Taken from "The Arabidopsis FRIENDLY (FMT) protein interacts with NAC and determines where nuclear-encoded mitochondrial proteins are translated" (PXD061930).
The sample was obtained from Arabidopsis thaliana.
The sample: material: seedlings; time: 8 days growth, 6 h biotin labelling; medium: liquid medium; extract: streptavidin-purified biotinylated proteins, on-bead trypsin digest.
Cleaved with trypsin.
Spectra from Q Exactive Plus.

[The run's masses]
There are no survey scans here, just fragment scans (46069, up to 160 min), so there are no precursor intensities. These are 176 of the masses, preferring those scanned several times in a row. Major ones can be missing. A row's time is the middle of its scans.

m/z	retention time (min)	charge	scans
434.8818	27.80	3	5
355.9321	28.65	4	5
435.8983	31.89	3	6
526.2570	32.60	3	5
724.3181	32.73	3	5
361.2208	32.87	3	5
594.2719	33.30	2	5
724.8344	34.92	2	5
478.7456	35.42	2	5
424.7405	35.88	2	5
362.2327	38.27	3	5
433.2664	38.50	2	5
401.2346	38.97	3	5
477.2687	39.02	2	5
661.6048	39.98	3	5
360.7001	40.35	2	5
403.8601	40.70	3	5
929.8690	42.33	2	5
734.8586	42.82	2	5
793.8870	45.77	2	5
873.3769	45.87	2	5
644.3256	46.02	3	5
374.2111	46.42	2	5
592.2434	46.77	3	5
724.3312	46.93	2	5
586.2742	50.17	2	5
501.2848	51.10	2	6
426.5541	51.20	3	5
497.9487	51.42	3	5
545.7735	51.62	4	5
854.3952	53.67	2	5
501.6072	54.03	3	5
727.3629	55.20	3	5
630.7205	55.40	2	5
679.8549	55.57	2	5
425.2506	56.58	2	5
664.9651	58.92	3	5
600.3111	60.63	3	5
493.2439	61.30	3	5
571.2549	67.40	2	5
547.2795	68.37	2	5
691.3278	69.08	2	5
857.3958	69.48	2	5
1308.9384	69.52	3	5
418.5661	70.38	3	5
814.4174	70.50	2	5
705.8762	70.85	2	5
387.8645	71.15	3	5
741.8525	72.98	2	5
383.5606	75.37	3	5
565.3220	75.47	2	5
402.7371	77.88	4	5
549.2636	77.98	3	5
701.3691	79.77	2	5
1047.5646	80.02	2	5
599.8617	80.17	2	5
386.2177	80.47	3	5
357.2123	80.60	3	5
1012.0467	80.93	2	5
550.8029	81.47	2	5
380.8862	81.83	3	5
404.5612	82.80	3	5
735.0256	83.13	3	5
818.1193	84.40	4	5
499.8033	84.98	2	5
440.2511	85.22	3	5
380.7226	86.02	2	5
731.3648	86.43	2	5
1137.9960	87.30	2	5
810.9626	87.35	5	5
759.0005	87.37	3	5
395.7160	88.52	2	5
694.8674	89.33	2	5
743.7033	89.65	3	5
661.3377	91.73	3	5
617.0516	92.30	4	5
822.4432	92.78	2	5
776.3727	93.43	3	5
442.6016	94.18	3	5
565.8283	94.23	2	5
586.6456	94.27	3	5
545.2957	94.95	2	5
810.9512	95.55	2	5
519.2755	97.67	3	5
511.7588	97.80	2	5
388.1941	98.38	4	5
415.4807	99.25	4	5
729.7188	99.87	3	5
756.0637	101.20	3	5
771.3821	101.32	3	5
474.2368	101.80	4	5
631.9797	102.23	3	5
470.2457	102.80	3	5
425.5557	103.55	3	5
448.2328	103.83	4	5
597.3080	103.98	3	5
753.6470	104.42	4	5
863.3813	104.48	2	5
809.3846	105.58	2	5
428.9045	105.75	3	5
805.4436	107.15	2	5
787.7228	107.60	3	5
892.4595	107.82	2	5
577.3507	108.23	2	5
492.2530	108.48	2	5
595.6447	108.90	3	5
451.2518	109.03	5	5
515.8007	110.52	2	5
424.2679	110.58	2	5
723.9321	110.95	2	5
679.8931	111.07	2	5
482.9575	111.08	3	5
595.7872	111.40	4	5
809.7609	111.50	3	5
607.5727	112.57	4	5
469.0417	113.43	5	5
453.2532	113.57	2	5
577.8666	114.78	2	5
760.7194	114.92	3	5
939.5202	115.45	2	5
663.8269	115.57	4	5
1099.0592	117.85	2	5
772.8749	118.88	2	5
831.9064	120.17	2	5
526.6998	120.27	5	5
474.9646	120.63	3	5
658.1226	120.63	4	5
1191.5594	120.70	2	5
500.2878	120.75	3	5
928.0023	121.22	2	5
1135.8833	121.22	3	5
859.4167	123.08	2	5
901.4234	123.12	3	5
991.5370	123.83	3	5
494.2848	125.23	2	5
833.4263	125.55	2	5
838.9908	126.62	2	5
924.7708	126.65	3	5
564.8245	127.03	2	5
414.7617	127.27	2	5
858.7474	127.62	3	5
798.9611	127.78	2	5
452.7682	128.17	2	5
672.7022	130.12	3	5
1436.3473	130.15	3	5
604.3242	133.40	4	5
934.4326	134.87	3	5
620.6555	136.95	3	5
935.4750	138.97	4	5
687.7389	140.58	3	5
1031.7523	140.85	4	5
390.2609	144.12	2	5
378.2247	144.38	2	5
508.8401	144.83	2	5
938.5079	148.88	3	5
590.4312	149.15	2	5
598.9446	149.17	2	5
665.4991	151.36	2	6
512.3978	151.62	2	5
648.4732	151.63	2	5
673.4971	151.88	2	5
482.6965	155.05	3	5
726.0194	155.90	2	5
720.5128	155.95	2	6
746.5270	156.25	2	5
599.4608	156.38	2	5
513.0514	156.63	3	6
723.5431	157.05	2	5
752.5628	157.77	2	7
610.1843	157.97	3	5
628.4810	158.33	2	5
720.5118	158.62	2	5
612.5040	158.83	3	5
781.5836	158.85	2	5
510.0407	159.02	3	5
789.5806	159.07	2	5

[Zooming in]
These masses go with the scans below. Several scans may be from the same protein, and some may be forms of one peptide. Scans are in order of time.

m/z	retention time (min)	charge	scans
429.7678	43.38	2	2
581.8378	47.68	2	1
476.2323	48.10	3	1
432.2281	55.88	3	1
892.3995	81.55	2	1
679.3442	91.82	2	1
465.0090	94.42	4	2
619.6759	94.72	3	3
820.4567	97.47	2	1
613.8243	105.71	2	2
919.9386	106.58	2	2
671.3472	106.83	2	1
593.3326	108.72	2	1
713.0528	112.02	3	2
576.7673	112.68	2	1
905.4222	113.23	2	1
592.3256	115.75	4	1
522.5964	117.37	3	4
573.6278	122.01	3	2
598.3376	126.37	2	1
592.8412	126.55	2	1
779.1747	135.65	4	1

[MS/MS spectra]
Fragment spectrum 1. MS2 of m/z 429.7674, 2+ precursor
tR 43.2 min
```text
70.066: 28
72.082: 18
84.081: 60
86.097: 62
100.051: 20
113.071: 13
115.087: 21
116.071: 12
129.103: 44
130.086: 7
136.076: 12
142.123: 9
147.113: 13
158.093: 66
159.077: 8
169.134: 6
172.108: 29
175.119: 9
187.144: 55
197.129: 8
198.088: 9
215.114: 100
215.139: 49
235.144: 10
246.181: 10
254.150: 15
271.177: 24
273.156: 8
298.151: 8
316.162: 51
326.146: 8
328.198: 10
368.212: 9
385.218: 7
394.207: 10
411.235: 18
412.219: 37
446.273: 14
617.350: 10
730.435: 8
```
Peptide call: KLLEEVK (fairly confident)
Protein: Methylenetetrahydrofolate reductase (NADH) 1 (MTHFR1, Q9SE60)
Peak identities: {"imm V": 72.08, "imm K-NH3": 84.08, "imm L/I": 86.10, "y1-H2O": 129.10, "y1-NH3": 130.09, "y1": 147.11, "y2": 246.18, "y5": 617.35, "y6": 730.44}

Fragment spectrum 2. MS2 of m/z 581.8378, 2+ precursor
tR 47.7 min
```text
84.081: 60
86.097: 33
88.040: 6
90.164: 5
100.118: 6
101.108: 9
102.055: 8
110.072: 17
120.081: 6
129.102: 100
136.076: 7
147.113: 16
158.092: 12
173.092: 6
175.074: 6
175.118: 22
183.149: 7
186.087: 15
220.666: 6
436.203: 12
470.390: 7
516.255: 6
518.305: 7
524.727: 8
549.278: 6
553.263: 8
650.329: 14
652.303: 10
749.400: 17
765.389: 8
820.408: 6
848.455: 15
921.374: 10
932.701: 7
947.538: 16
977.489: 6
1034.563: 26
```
Peptide call: KSVVVTLSSDK (confident)
Protein: ATP synthase subunit gamma, mitochondrial (ATPC, Q96250)
Peak identities: {"imm K-NH3": 84.08, "imm L/I": 86.10, "imm D": 88.04, "a1": 101.11, "y1-H2O": 129.10, "y1": 147.11, "y4": 436.20, "y5": 549.28, "y6": 650.33, "y7": 749.40, "y8": 848.46, "y9": 947.54, "y10": 1034.56}

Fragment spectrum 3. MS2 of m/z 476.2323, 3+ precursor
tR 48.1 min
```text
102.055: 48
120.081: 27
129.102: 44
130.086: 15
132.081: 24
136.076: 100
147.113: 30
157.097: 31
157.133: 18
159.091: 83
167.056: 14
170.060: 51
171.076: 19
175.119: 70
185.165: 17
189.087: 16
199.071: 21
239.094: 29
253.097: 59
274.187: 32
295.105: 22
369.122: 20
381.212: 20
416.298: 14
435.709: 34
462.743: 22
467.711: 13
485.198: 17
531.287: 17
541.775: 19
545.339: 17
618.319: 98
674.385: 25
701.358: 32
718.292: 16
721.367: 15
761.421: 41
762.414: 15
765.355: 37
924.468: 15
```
Peptide call: QSESAYSEELKR (confident)
Protein: U-box domain-containing protein 33 (PUB33, Q8GUH1)
Peak identities: {"imm E": 102.06, "imm Y": 136.08, "y1": 175.12, "b2-NH3": 199.07, "y6²⁺": 381.21, "y3": 416.30, "y7²⁺": 462.74, "b5-H2O": 485.20, "y9²⁺": 541.78, "y4": 545.34, "y5": 674.39, "y6": 761.42, "y7": 924.47}

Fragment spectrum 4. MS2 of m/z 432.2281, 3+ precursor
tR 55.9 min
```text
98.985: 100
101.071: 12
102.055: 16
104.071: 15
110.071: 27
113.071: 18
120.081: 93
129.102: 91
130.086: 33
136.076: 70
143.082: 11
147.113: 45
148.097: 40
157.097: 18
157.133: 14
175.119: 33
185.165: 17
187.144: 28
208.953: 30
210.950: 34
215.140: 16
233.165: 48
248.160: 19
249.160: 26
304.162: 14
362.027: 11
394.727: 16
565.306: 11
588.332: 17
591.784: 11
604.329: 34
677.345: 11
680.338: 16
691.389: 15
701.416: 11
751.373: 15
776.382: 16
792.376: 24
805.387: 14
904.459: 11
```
Peptide call: NYIKEETIER (fairly confident)
Protein: Exocyst complex component SEC6 (SEC6, Q94AI6)
Peak identities: {"imm E": 102.06, "imm Y": 136.08, "y1": 175.12, "y2": 304.16, "y6": 776.38, "y7": 904.46}

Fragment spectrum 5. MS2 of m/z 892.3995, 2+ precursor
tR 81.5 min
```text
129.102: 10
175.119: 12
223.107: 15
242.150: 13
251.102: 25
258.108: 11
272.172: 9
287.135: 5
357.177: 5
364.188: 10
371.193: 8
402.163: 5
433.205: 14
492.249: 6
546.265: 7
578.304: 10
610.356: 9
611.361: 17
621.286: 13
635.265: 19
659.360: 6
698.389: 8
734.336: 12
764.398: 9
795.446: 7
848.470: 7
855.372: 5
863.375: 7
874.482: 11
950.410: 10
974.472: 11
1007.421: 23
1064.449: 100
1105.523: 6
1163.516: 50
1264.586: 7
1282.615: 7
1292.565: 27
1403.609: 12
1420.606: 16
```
Peptide call: SYIQEVGGSEVSDEER (confident)
Protein: Selenoprotein O (AXX17_At5g12450, A0A178U9F5)
Peak identities: {"y1": 175.12, "a2": 223.11, "internal IQ": 242.15, "b2": 251.10, "internal QE": 258.11, "y2-NH3": 287.14, "internal QEV": 357.18, "b3": 364.19, "internal IQE": 371.19, "y3": 433.21, "b4": 492.25, "b5": 621.29, "y5": 635.27, "y6": 734.34, "y7": 863.38, "y8": 950.41, "y9": 1007.42, "y10": 1064.45, "y11": 1163.52, "y12": 1292.57, "y13-NH3": 1403.61, "y13": 1420.61}

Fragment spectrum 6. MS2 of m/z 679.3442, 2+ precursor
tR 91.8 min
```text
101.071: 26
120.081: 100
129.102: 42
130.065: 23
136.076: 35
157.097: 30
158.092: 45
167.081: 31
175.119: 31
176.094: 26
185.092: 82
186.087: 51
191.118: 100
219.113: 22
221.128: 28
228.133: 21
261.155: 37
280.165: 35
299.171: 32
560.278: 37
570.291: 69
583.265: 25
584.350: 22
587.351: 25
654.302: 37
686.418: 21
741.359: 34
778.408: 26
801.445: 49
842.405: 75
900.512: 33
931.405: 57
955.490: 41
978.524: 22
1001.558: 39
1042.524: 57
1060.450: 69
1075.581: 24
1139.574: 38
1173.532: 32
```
Peptide call: AFPSITYM[Oxidation]AVNK (confident)
Protein: Methylenetetrahydrofolate reductase (NADH) 1 (MTHFR1, Q9SE60)
Peak identities: {"imm F": 120.08, "y1-H2O": 129.10, "imm Y": 136.08, "a2": 191.12, "b2": 219.11, "y2": 261.16, "y10²⁺": 570.29, "y6": 741.36, "y7-CH4SO": 778.41, "y7": 842.41, "y8": 955.49, "y9-CH4SO": 978.52, "y9": 1042.52, "y10-CH4SO": 1075.58, "y10": 1139.57}
Apparently also in the isolation window: NALENYAYNMR, charge 2, m/z 679.81; its peaks: y1 175.12, b2 186.09, b3 299.17, y4 583.27, y5 654.30, y7 931.41, y8 1060.45, y9 1173.53

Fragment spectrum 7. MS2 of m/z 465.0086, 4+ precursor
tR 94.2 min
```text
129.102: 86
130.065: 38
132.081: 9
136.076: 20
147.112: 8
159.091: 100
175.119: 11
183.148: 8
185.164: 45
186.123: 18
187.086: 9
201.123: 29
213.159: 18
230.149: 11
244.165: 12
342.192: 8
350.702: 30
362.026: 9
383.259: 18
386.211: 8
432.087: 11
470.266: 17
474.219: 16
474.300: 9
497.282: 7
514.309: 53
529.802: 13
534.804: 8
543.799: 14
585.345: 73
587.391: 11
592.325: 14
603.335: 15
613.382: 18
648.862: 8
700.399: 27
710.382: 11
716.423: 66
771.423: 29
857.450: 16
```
Peptide call: TKEDVRPIFWANRPK (confident)
Protein: Methylenetetrahydrofolate reductase (NADH) 1 (MTHFR1, Q9SE60) (or a close relative)
Peak identities: {"y1-H2O": 129.10, "y1": 147.11, "imm W": 159.09, "b2": 230.15, "y2": 244.17, "b8²⁺": 470.27, "b4": 474.22, "y4-NH3": 497.28, "y4": 514.31, "b9²⁺": 543.80, "y5": 585.35, "y6": 771.42}

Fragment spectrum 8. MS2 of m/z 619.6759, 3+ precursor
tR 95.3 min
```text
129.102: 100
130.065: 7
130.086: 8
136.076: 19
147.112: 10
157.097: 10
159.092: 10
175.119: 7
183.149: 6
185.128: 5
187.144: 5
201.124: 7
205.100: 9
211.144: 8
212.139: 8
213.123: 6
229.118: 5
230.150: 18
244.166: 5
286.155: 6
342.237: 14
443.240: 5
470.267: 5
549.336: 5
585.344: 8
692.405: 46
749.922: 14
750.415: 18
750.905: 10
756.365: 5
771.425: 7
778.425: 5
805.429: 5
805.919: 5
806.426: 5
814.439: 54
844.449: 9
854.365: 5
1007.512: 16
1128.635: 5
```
The same neutral mass as scan 7, in a different charge state. Shared peaks include that scan's b2, b8²⁺, y1, y2, y5 and y6.
Peptide call: TKEDVRPIFWANRPK (confident)
Protein: Methylenetetrahydrofolate reductase (NADH) 1 (MTHFR1, Q9SE60) (or a close relative)
Peak identities: {"y1-H2O": 129.10, "y1-NH3": 130.09, "y1": 147.11, "imm W": 159.09, "internal PI-CO": 183.15, "internal PI": 211.14, "b2-H2O": 212.14, "b2-NH3": 213.12, "b2": 230.15, "y2": 244.17, "b8²⁺": 470.27, "y5": 585.34, "y11²⁺": 692.41, "y12²⁺": 749.92, "y6": 771.43, "y13-H2O²⁺": 805.43, "y13-NH3²⁺": 805.92, "y13-NH3²⁺ M+1": 806.43, "y13²⁺": 814.44, "y9": 1128.64}

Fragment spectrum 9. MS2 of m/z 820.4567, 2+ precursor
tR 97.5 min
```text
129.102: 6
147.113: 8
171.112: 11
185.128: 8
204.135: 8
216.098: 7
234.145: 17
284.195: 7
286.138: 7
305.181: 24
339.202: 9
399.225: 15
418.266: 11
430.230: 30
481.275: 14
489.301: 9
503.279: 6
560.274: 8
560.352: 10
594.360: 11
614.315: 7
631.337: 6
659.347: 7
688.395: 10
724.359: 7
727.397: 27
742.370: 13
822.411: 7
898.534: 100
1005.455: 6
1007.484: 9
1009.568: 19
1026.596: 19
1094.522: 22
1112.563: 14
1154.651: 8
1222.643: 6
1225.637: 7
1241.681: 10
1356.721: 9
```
Peptide call: LGLDSQQPIQAAIASK (confident)
Protein: non-specific serine/threonine protein kinase (RAF11, F4HVH9)
Peak identities: {"y1-H2O": 129.10, "y1": 147.11, "b2": 171.11, "internal SQ": 216.10, "y2": 234.15, "b3": 284.20, "internal GLD": 286.14, "y3": 305.18, "internal QPI": 339.20, "b4": 399.23, "y4": 418.27, "internal PIQAA": 481.28, "y5": 489.30, "internal PIQAAI": 594.36, "b6": 614.32, "y7": 688.40, "b7-H2O": 724.36, "b7": 742.37, "y9": 898.53, "y10-NH3": 1009.57, "y10": 1026.60, "y11": 1154.65, "b12": 1222.64, "y12": 1241.68, "y13": 1356.72}
Apparently also in the isolation window: LATELGDNVPSLPEGK, charge 2, m/z 820.43; its peaks: b2 185.13, y2 204.14, y4 430.23, y7 727.40, y11 1112.56, y12 1225.64

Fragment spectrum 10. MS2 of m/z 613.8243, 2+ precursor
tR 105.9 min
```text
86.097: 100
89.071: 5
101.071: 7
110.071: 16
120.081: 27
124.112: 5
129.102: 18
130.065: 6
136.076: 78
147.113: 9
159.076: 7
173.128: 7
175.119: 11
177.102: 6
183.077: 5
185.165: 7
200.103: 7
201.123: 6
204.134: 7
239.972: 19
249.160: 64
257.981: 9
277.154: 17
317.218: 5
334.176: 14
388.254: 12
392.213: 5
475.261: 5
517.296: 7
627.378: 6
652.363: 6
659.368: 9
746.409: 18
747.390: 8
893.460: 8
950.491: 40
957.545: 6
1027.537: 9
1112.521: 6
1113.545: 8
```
Peptide call: LYGFSAAEALGK (confident)
Protein: non-specific serine/threonine protein kinase (RAF11, F4HVH9)
Peak identities: {"imm L/I": 86.10, "imm F": 120.08, "y1-H2O": 129.10, "imm Y": 136.08, "y1": 147.11, "internal SA": 159.08, "y2": 204.13, "a2": 249.16, "b2": 277.15, "y3": 317.22, "b3": 334.18, "y4": 388.25, "y5": 517.30, "y7": 659.37, "y8": 746.41, "y9": 893.46, "y10": 950.49, "y11": 1113.55}

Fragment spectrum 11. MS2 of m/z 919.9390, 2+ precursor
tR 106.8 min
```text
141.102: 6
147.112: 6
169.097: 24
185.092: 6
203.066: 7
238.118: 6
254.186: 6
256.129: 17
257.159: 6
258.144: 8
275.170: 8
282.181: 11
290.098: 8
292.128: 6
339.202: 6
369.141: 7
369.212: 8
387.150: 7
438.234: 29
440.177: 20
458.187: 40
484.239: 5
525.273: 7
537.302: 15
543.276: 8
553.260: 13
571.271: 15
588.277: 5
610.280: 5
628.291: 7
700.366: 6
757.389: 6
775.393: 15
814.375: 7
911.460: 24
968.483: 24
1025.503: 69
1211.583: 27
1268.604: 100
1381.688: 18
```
Peptide call: SDSPAIGWGGPGGYVYQK (confident)
Protein: Methylenetetrahydrofolate reductase (NADH) 1 (MTHFR1, Q9SE60)
Peak identities: {"internal PA-CO": 141.10, "y1": 147.11, "internal PA": 169.10, "internal SP": 185.09, "b2": 203.07, "internal SPA-H2O": 238.12, "internal SPA": 256.13, "y2-H2O": 257.16, "y2-NH3": 258.14, "y2": 275.17, "internal PAI": 282.18, "b3": 290.10, "internal YQ": 292.13, "internal PAIG": 339.20, "b4-H2O": 369.14, "internal SPAI": 369.21, "b4": 387.15, "y3": 438.23, "b5-H2O": 440.18, "b5": 458.19, "y4": 537.30, "a6": 543.28, "b6-H2O": 553.26, "b6": 571.27, "b7-H2O": 610.28, "b7": 628.29, "y5": 700.37, "y6": 757.39, "y15²⁺": 775.39, "b8": 814.38, "y8": 911.46, "y9": 968.48, "y10": 1025.50, "y11": 1211.58, "y12": 1268.60, "y13": 1381.69}

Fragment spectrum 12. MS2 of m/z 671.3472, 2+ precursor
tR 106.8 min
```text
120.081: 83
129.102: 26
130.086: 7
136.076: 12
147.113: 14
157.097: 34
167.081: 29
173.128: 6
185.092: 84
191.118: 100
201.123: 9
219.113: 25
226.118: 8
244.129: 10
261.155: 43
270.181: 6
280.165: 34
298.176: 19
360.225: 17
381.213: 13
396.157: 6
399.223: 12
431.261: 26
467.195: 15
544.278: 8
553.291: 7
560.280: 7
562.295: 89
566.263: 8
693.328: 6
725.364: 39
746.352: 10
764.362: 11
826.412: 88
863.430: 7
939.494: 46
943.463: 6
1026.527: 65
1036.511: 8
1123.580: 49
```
Against scan 6, the neutral mass is about 15.99 Da lighter. The peaks in common include scan 6's b2 and y2. Shifted by that mass: that scan's y6 to 725.36, y7 to 826.41, y8 to 939.49, y9 to 1026.53, y10 to 1123.58.
Peptide call: AFPSITYMAVNK (confident)
Protein: Methylenetetrahydrofolate reductase (NADH) 1 (MTHFR1, Q9SE60)
Peak identities: {"imm F": 120.08, "y1-H2O": 129.10, "y1-NH3": 130.09, "imm Y": 136.08, "y1": 147.11, "internal PS-CO": 157.10, "internal PS-H2O": 167.08, "internal SI-CO": 173.13, "internal PS": 185.09, "a2": 191.12, "internal SI": 201.12, "b2": 219.11, "y2-NH3": 244.13, "y2": 261.16, "internal PSI-H2O": 280.17, "internal PSI": 298.18, "y3": 360.23, "internal TYM": 396.16, "internal PSIT": 399.22, "y4": 431.26, "internal TYMA": 467.20, "y10-H2O²⁺": 553.29, "y5": 562.30, "internal PSITYM": 693.33, "y6": 725.36, "y7": 826.41, "y8": 939.49, "y9": 1026.53, "y10": 1123.58}

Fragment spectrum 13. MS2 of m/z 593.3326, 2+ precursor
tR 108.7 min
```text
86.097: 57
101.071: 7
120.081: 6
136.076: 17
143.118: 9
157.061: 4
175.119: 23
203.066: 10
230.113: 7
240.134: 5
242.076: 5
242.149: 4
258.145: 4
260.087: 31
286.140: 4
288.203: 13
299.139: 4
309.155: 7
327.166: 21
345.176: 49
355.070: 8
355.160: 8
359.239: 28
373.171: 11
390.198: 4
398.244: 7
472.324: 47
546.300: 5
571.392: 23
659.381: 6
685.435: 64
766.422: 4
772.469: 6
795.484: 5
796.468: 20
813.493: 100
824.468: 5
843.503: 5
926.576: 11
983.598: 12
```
Peptide call: SN[Deamidated]GIQNVLALR (confident)
Protein: Methylenetetrahydrofolate reductase (NADH) 1 (MTHFR1, Q9SE60) (or a close relative)
Peak identities: {"imm L/I": 86.10, "imm Q": 101.07, "y1": 175.12, "b2": 203.07, "b3-H2O": 242.08, "internal IQ": 242.15, "b3": 260.09, "internal N[Deamidated]GI": 286.14, "y2": 288.20, "a4": 345.18, "b4-H2O": 355.16, "y3": 359.24, "b4": 373.17, "y4": 472.32, "y5": 571.39, "y6": 685.44, "y7-NH3": 796.47, "y7": 813.49, "y8": 926.58, "y9": 983.60}

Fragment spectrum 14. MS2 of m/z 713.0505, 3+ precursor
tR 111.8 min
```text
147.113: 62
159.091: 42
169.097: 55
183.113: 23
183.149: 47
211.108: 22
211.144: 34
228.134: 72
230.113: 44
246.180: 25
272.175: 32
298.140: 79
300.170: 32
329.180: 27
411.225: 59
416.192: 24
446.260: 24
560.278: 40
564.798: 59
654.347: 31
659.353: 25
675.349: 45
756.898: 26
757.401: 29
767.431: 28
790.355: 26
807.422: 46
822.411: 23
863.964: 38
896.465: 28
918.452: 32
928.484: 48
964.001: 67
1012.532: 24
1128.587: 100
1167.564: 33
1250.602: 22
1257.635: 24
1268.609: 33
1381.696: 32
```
Peptide call: IPAELTAALEPIKDNDEAVK (confident)
Protein: Methylenetetrahydrofolate reductase (NADH) 1 (MTHFR1, Q9SE60)
Peak identities: {"y1": 147.11, "internal PA": 169.10, "a2": 183.15, "b2": 211.14, "y2": 246.18, "internal PAE": 298.14, "b4": 411.23, "y4": 446.26, "y10²⁺": 564.80, "y14²⁺": 756.90, "y14²⁺ M+1": 757.40, "b8": 767.43, "y7": 790.36, "y15²⁺": 807.42, "y16²⁺": 863.96, "y8": 918.45, "y17²⁺": 928.48, "y18²⁺": 964.00, "y19²⁺": 1012.53, "y10": 1128.59, "y11": 1257.64}

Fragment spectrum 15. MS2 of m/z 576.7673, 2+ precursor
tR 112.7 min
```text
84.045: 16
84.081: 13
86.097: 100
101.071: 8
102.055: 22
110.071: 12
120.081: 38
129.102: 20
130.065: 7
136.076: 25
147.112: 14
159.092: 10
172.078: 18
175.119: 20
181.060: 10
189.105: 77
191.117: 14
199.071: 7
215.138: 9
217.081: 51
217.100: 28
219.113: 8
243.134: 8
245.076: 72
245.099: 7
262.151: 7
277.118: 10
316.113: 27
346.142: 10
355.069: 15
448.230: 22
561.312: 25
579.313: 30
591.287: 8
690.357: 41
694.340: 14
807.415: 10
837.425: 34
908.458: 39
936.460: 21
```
Peptide call: DEAFEIWSR (confident)
Protein: Methylenetetrahydrofolate reductase (NADH) 1 (MTHFR1, Q9SE60)
Peak identities: {"imm E-H2O": 84.05, "imm L/I": 86.10, "imm E": 102.06, "imm F": 120.08, "imm W": 159.09, "y1": 175.12, "internal AF-CO": 191.12, "internal EI-CO": 215.14, "a2": 217.08, "internal AF": 219.11, "internal EI": 243.13, "b2": 245.08, "y2": 262.15, "internal FE": 277.12, "b3": 316.11, "y3": 448.23, "y4": 561.31, "y5": 690.36, "y6": 837.43, "y7": 908.46}

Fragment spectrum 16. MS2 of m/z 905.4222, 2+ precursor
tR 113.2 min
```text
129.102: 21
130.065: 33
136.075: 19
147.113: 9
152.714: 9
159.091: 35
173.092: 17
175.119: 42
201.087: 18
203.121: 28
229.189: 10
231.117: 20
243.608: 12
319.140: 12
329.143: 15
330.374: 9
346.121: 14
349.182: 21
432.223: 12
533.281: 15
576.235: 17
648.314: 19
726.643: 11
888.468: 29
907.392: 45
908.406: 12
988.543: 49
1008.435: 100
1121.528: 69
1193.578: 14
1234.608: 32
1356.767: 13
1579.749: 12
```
Peptide call: MVEDTLITGSDDWTAR (confident)
Protein: DENN domain and WD repeat-containing protein SCD1 (SCD1, Q8RXA7)
Peak identities: {"imm W": 159.09, "internal TA": 173.09, "y1": 175.12, "a2": 203.12, "b2": 231.12, "y4": 533.28, "b5": 576.24, "y5": 648.31, "y8": 907.39, "y9": 1008.44, "y10": 1121.53, "y11": 1234.61, "y14": 1579.75}

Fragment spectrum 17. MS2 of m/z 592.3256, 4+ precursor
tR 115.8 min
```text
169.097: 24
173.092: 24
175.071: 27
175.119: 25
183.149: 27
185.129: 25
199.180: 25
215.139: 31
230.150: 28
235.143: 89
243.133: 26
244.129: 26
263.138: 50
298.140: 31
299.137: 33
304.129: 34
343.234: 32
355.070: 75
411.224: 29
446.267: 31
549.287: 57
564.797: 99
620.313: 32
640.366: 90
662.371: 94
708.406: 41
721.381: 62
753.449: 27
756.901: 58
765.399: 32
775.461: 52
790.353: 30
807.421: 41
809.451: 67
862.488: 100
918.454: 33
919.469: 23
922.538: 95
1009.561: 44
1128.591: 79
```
Against scan 14, the neutral mass is about 229.14 Da heavier. The peaks in common include that scan's y4, y7, y8, y10, y10²⁺, y14²⁺ and y15²⁺. Moved by the same mass: that scan's b4 to 640.37 (b6 here).
Peptide call: TKIPAELTAALEPIKDNDEAVK (fairly confident)
Protein: Methylenetetrahydrofolate reductase (NADH) 1 (MTHFR1, Q9SE60)
Peak identities: {"b2": 230.15, "internal TAA": 244.13, "internal PAE": 298.14, "b3": 343.23, "internal IPAE": 411.22, "y4": 446.27, "y10²⁺": 564.80, "y11-H2O²⁺": 620.31, "b6": 640.37, "y13²⁺": 721.38, "b7": 753.45, "y14²⁺": 756.90, "y7": 790.35, "y15²⁺": 807.42, "y8": 918.45, "y10": 1128.59}

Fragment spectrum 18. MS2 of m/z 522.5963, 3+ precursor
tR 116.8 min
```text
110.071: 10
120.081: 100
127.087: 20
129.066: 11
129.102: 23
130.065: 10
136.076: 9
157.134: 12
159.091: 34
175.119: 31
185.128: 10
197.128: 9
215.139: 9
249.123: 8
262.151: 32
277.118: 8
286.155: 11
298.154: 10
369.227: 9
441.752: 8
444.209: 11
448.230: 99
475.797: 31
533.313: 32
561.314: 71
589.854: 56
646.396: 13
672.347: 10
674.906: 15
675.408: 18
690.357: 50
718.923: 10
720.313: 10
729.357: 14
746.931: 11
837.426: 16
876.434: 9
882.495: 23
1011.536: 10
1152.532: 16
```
Relative to scan 15, the neutral mass is about 413.25 Da heavier. The peaks in common include that scan's y1, y2, y3, y4, y5 and y6. Moved by the same mass: scan 15's b3 to 729.36 (b6 here).
Peptide call: VWKDEAFEIWSR (confident)
Protein: Methylenetetrahydrofolate reductase (NADH) 1 (MTHFR1, Q9SE60)
Peak identities: {"imm F": 120.08, "imm W": 159.09, "y1": 175.12, "internal FE-CO": 249.12, "y2": 262.15, "internal FE": 277.12, "b2": 286.16, "internal KDEA": 444.21, "y3": 448.23, "y4": 561.31, "y5-H2O": 672.35, "y5": 690.36, "b6": 729.36, "y6": 837.43, "b7": 876.43, "y9": 1152.53}

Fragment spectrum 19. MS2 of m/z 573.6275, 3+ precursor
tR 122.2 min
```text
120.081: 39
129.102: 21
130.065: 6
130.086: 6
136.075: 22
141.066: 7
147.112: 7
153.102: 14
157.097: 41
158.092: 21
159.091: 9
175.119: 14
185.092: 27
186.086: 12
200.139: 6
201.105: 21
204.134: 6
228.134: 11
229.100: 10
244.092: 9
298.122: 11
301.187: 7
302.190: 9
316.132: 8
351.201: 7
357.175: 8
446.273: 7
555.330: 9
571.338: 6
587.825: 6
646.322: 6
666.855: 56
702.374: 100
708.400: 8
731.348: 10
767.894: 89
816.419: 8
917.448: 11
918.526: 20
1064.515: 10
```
Peptide call: NALENLFSVHQDFGK (fairly confident)
Protein: Elongator complex protein 5 (ELP5, F4IQJ2)
Peak identities: {"imm F": 120.08, "y1-H2O": 129.10, "y1-NH3": 130.09, "y1": 147.11, "a2": 158.09, "b2": 186.09, "y2": 204.13, "y3": 351.20, "y6-H2O²⁺": 357.18, "y11²⁺": 646.32, "y6": 731.35, "y8": 917.45, "y9": 1064.52}

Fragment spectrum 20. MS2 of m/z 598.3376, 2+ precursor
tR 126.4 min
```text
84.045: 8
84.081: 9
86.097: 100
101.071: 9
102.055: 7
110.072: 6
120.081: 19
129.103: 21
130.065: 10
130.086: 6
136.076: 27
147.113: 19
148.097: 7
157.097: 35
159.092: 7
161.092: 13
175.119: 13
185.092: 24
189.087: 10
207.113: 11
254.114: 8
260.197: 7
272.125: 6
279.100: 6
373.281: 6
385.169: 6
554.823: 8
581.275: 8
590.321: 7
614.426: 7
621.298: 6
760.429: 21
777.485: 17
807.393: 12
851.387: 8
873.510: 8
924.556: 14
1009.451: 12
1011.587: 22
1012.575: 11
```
Peptide call: SPSFYLQLLK (confident)
Protein: Elongator complex protein 5 (ELP5, F4IQJ2)
Peak identities: {"imm Q-NH3": 84.05, "imm K-NH3": 84.08, "imm L/I": 86.10, "imm Q": 101.07, "imm F": 120.08, "y1-H2O": 129.10, "y1-NH3": 130.09, "imm Y": 136.08, "y1": 147.11, "a2": 157.10, "b2": 185.09, "b3-H2O": 254.11, "y2": 260.20, "b3": 272.13, "y3": 373.28, "y9²⁺": 554.82, "y5": 614.43, "y6": 777.49, "y7": 924.56, "y8": 1011.59}

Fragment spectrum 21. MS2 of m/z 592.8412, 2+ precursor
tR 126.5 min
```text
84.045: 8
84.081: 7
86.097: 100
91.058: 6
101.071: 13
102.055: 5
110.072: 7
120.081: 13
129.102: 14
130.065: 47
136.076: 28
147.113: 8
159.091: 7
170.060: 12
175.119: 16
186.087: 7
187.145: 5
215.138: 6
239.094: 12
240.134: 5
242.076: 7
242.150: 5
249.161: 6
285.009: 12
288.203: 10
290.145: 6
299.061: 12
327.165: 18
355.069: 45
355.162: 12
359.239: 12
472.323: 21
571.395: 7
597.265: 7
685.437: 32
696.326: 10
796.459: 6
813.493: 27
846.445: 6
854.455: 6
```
Against scan 13, this peptide measures about 0.98 Da lighter. The peaks in common include that scan's y1, y2, y3, y4, y5, y6 and y7.
Peptide call: SNGIQNVLALR (confident)
Protein: Methylenetetrahydrofolate reductase (NADH) 1 (MTHFR1, Q9SE60) (or a close relative)
Peak identities: {"imm Q-NH3": 84.05, "imm L/I": 86.10, "imm Q": 101.07, "y1": 175.12, "b3-NH3": 242.08, "internal IQ": 242.15, "y2": 288.20, "b4-NH3": 355.16, "y3": 359.24, "y4": 472.32, "y5": 571.40, "b6-NH3": 597.27, "y6": 685.44, "b7-NH3": 696.33, "y7-NH3": 796.46, "y7": 813.49}

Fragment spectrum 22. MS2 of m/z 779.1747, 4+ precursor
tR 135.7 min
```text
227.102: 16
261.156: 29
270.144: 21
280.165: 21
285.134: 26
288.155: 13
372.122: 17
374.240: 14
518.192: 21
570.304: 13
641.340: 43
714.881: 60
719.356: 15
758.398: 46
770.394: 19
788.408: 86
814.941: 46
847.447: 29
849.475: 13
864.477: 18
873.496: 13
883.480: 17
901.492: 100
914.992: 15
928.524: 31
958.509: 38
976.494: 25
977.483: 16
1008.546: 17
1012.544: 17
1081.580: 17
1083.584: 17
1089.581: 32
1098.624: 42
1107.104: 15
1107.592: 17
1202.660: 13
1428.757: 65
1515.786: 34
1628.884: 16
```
Peptide call: FHSVVAFLPTVSTVLSPEIIEKESEIGGK (confident)
Protein: ATP synthase subunit gamma, mitochondrial (ATPC, Q96250)
Peak identities: {"internal PE": 227.10, "y3": 261.16, "internal TVS-H2O": 270.14, "b2": 285.13, "internal TVS": 288.16, "y4": 374.24, "b5": 570.30, "b6": 641.34, "y13²⁺": 714.88, "y7": 719.36, "y14²⁺": 758.40, "b7-H2O": 770.39, "b7": 788.41, "y15²⁺": 814.94, "y8": 847.45, "y16²⁺": 864.48, "a8": 873.50, "b8-H2O": 883.48, "b8": 901.49, "y17²⁺": 914.99, "y18²⁺": 958.51, "y9": 976.49, "b10-H2O": 1081.58, "y10": 1089.58, "y21²⁺": 1107.10, "y11": 1202.66, "y13": 1428.76, "y14": 1515.79, "y15": 1628.88}

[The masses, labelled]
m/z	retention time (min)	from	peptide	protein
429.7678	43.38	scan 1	KLLEEVK	MTHFR1
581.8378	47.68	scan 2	KSVVVTLSSDK	ATPC
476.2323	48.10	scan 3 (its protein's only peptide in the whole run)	QSESAYSEELKR	PUB33 (rests on one peptide)
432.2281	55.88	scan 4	NYIKEETIER	SEC6
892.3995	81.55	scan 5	SYIQEVGGSEVSDEER	Selenoprotein O (A0A178U9F5)
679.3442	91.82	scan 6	AFPSITYM[Oxidation]AVNK	MTHFR1
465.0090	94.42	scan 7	TKEDVRPIFWANRPK	MTHFR1 (or a close relative)
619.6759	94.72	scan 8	TKEDVRPIFWANRPK	MTHFR1 (or a close relative)
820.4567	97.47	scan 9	LGLDSQQPIQAAIASK	RAF11
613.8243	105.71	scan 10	LYGFSAAEALGK	RAF11
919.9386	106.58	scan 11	SDSPAIGWGGPGGYVYQK	MTHFR1
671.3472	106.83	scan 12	AFPSITYMAVNK	MTHFR1
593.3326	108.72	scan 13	SN[Deamidated]GIQNVLALR	MTHFR1 (or a close relative)
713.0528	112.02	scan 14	IPAELTAALEPIKDNDEAVK	MTHFR1
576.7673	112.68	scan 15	DEAFEIWSR	MTHFR1
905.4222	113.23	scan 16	MVEDTLITGSDDWTAR	SCD1
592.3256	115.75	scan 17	TKIPAELTAALEPIKDNDEAVK	MTHFR1
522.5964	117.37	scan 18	VWKDEAFEIWSR	MTHFR1
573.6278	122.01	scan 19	NALENLFSVHQDFGK	ELP5
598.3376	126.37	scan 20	SPSFYLQLLK	ELP5
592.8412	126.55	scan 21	SNGIQNVLALR	MTHFR1 (or a close relative)
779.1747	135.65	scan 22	FHSVVAFLPTVSTVLSPEIIEKESEIGGK	ATPC

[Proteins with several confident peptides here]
- Scans 1, 6, 7, 8, 11, 12, 13, 14, 15, 17, 18 and 21: 9 peptides of Methylenetetrahydrofolate reductase (NADH) 1 (MTHFR1, Q9SE60). These scans cover residues 101-111, 239-260, 323-337, 450-467, 488-499, 538-549 and 563-569 of its 592 residues. 2 of the peptides could also come from a close relative.
- Scans 2 and 22: 2 peptides of ATP synthase subunit gamma, mitochondrial (ATPC, Q96250). These scans cover residues 104-114 and 203-231 of its 325 residues.
- Scans 9 and 10: 2 peptides of non-specific serine/threonine protein kinase (RAF11, F4HVH9). These scans cover residues 133-144 and 257-272 of its 765 residues.
- Scans 19 and 20: 2 peptides of Elongator complex protein 5 (ELP5, F4IQJ2). These scans cover residues 66-75 and 220-234 of its 374 residues.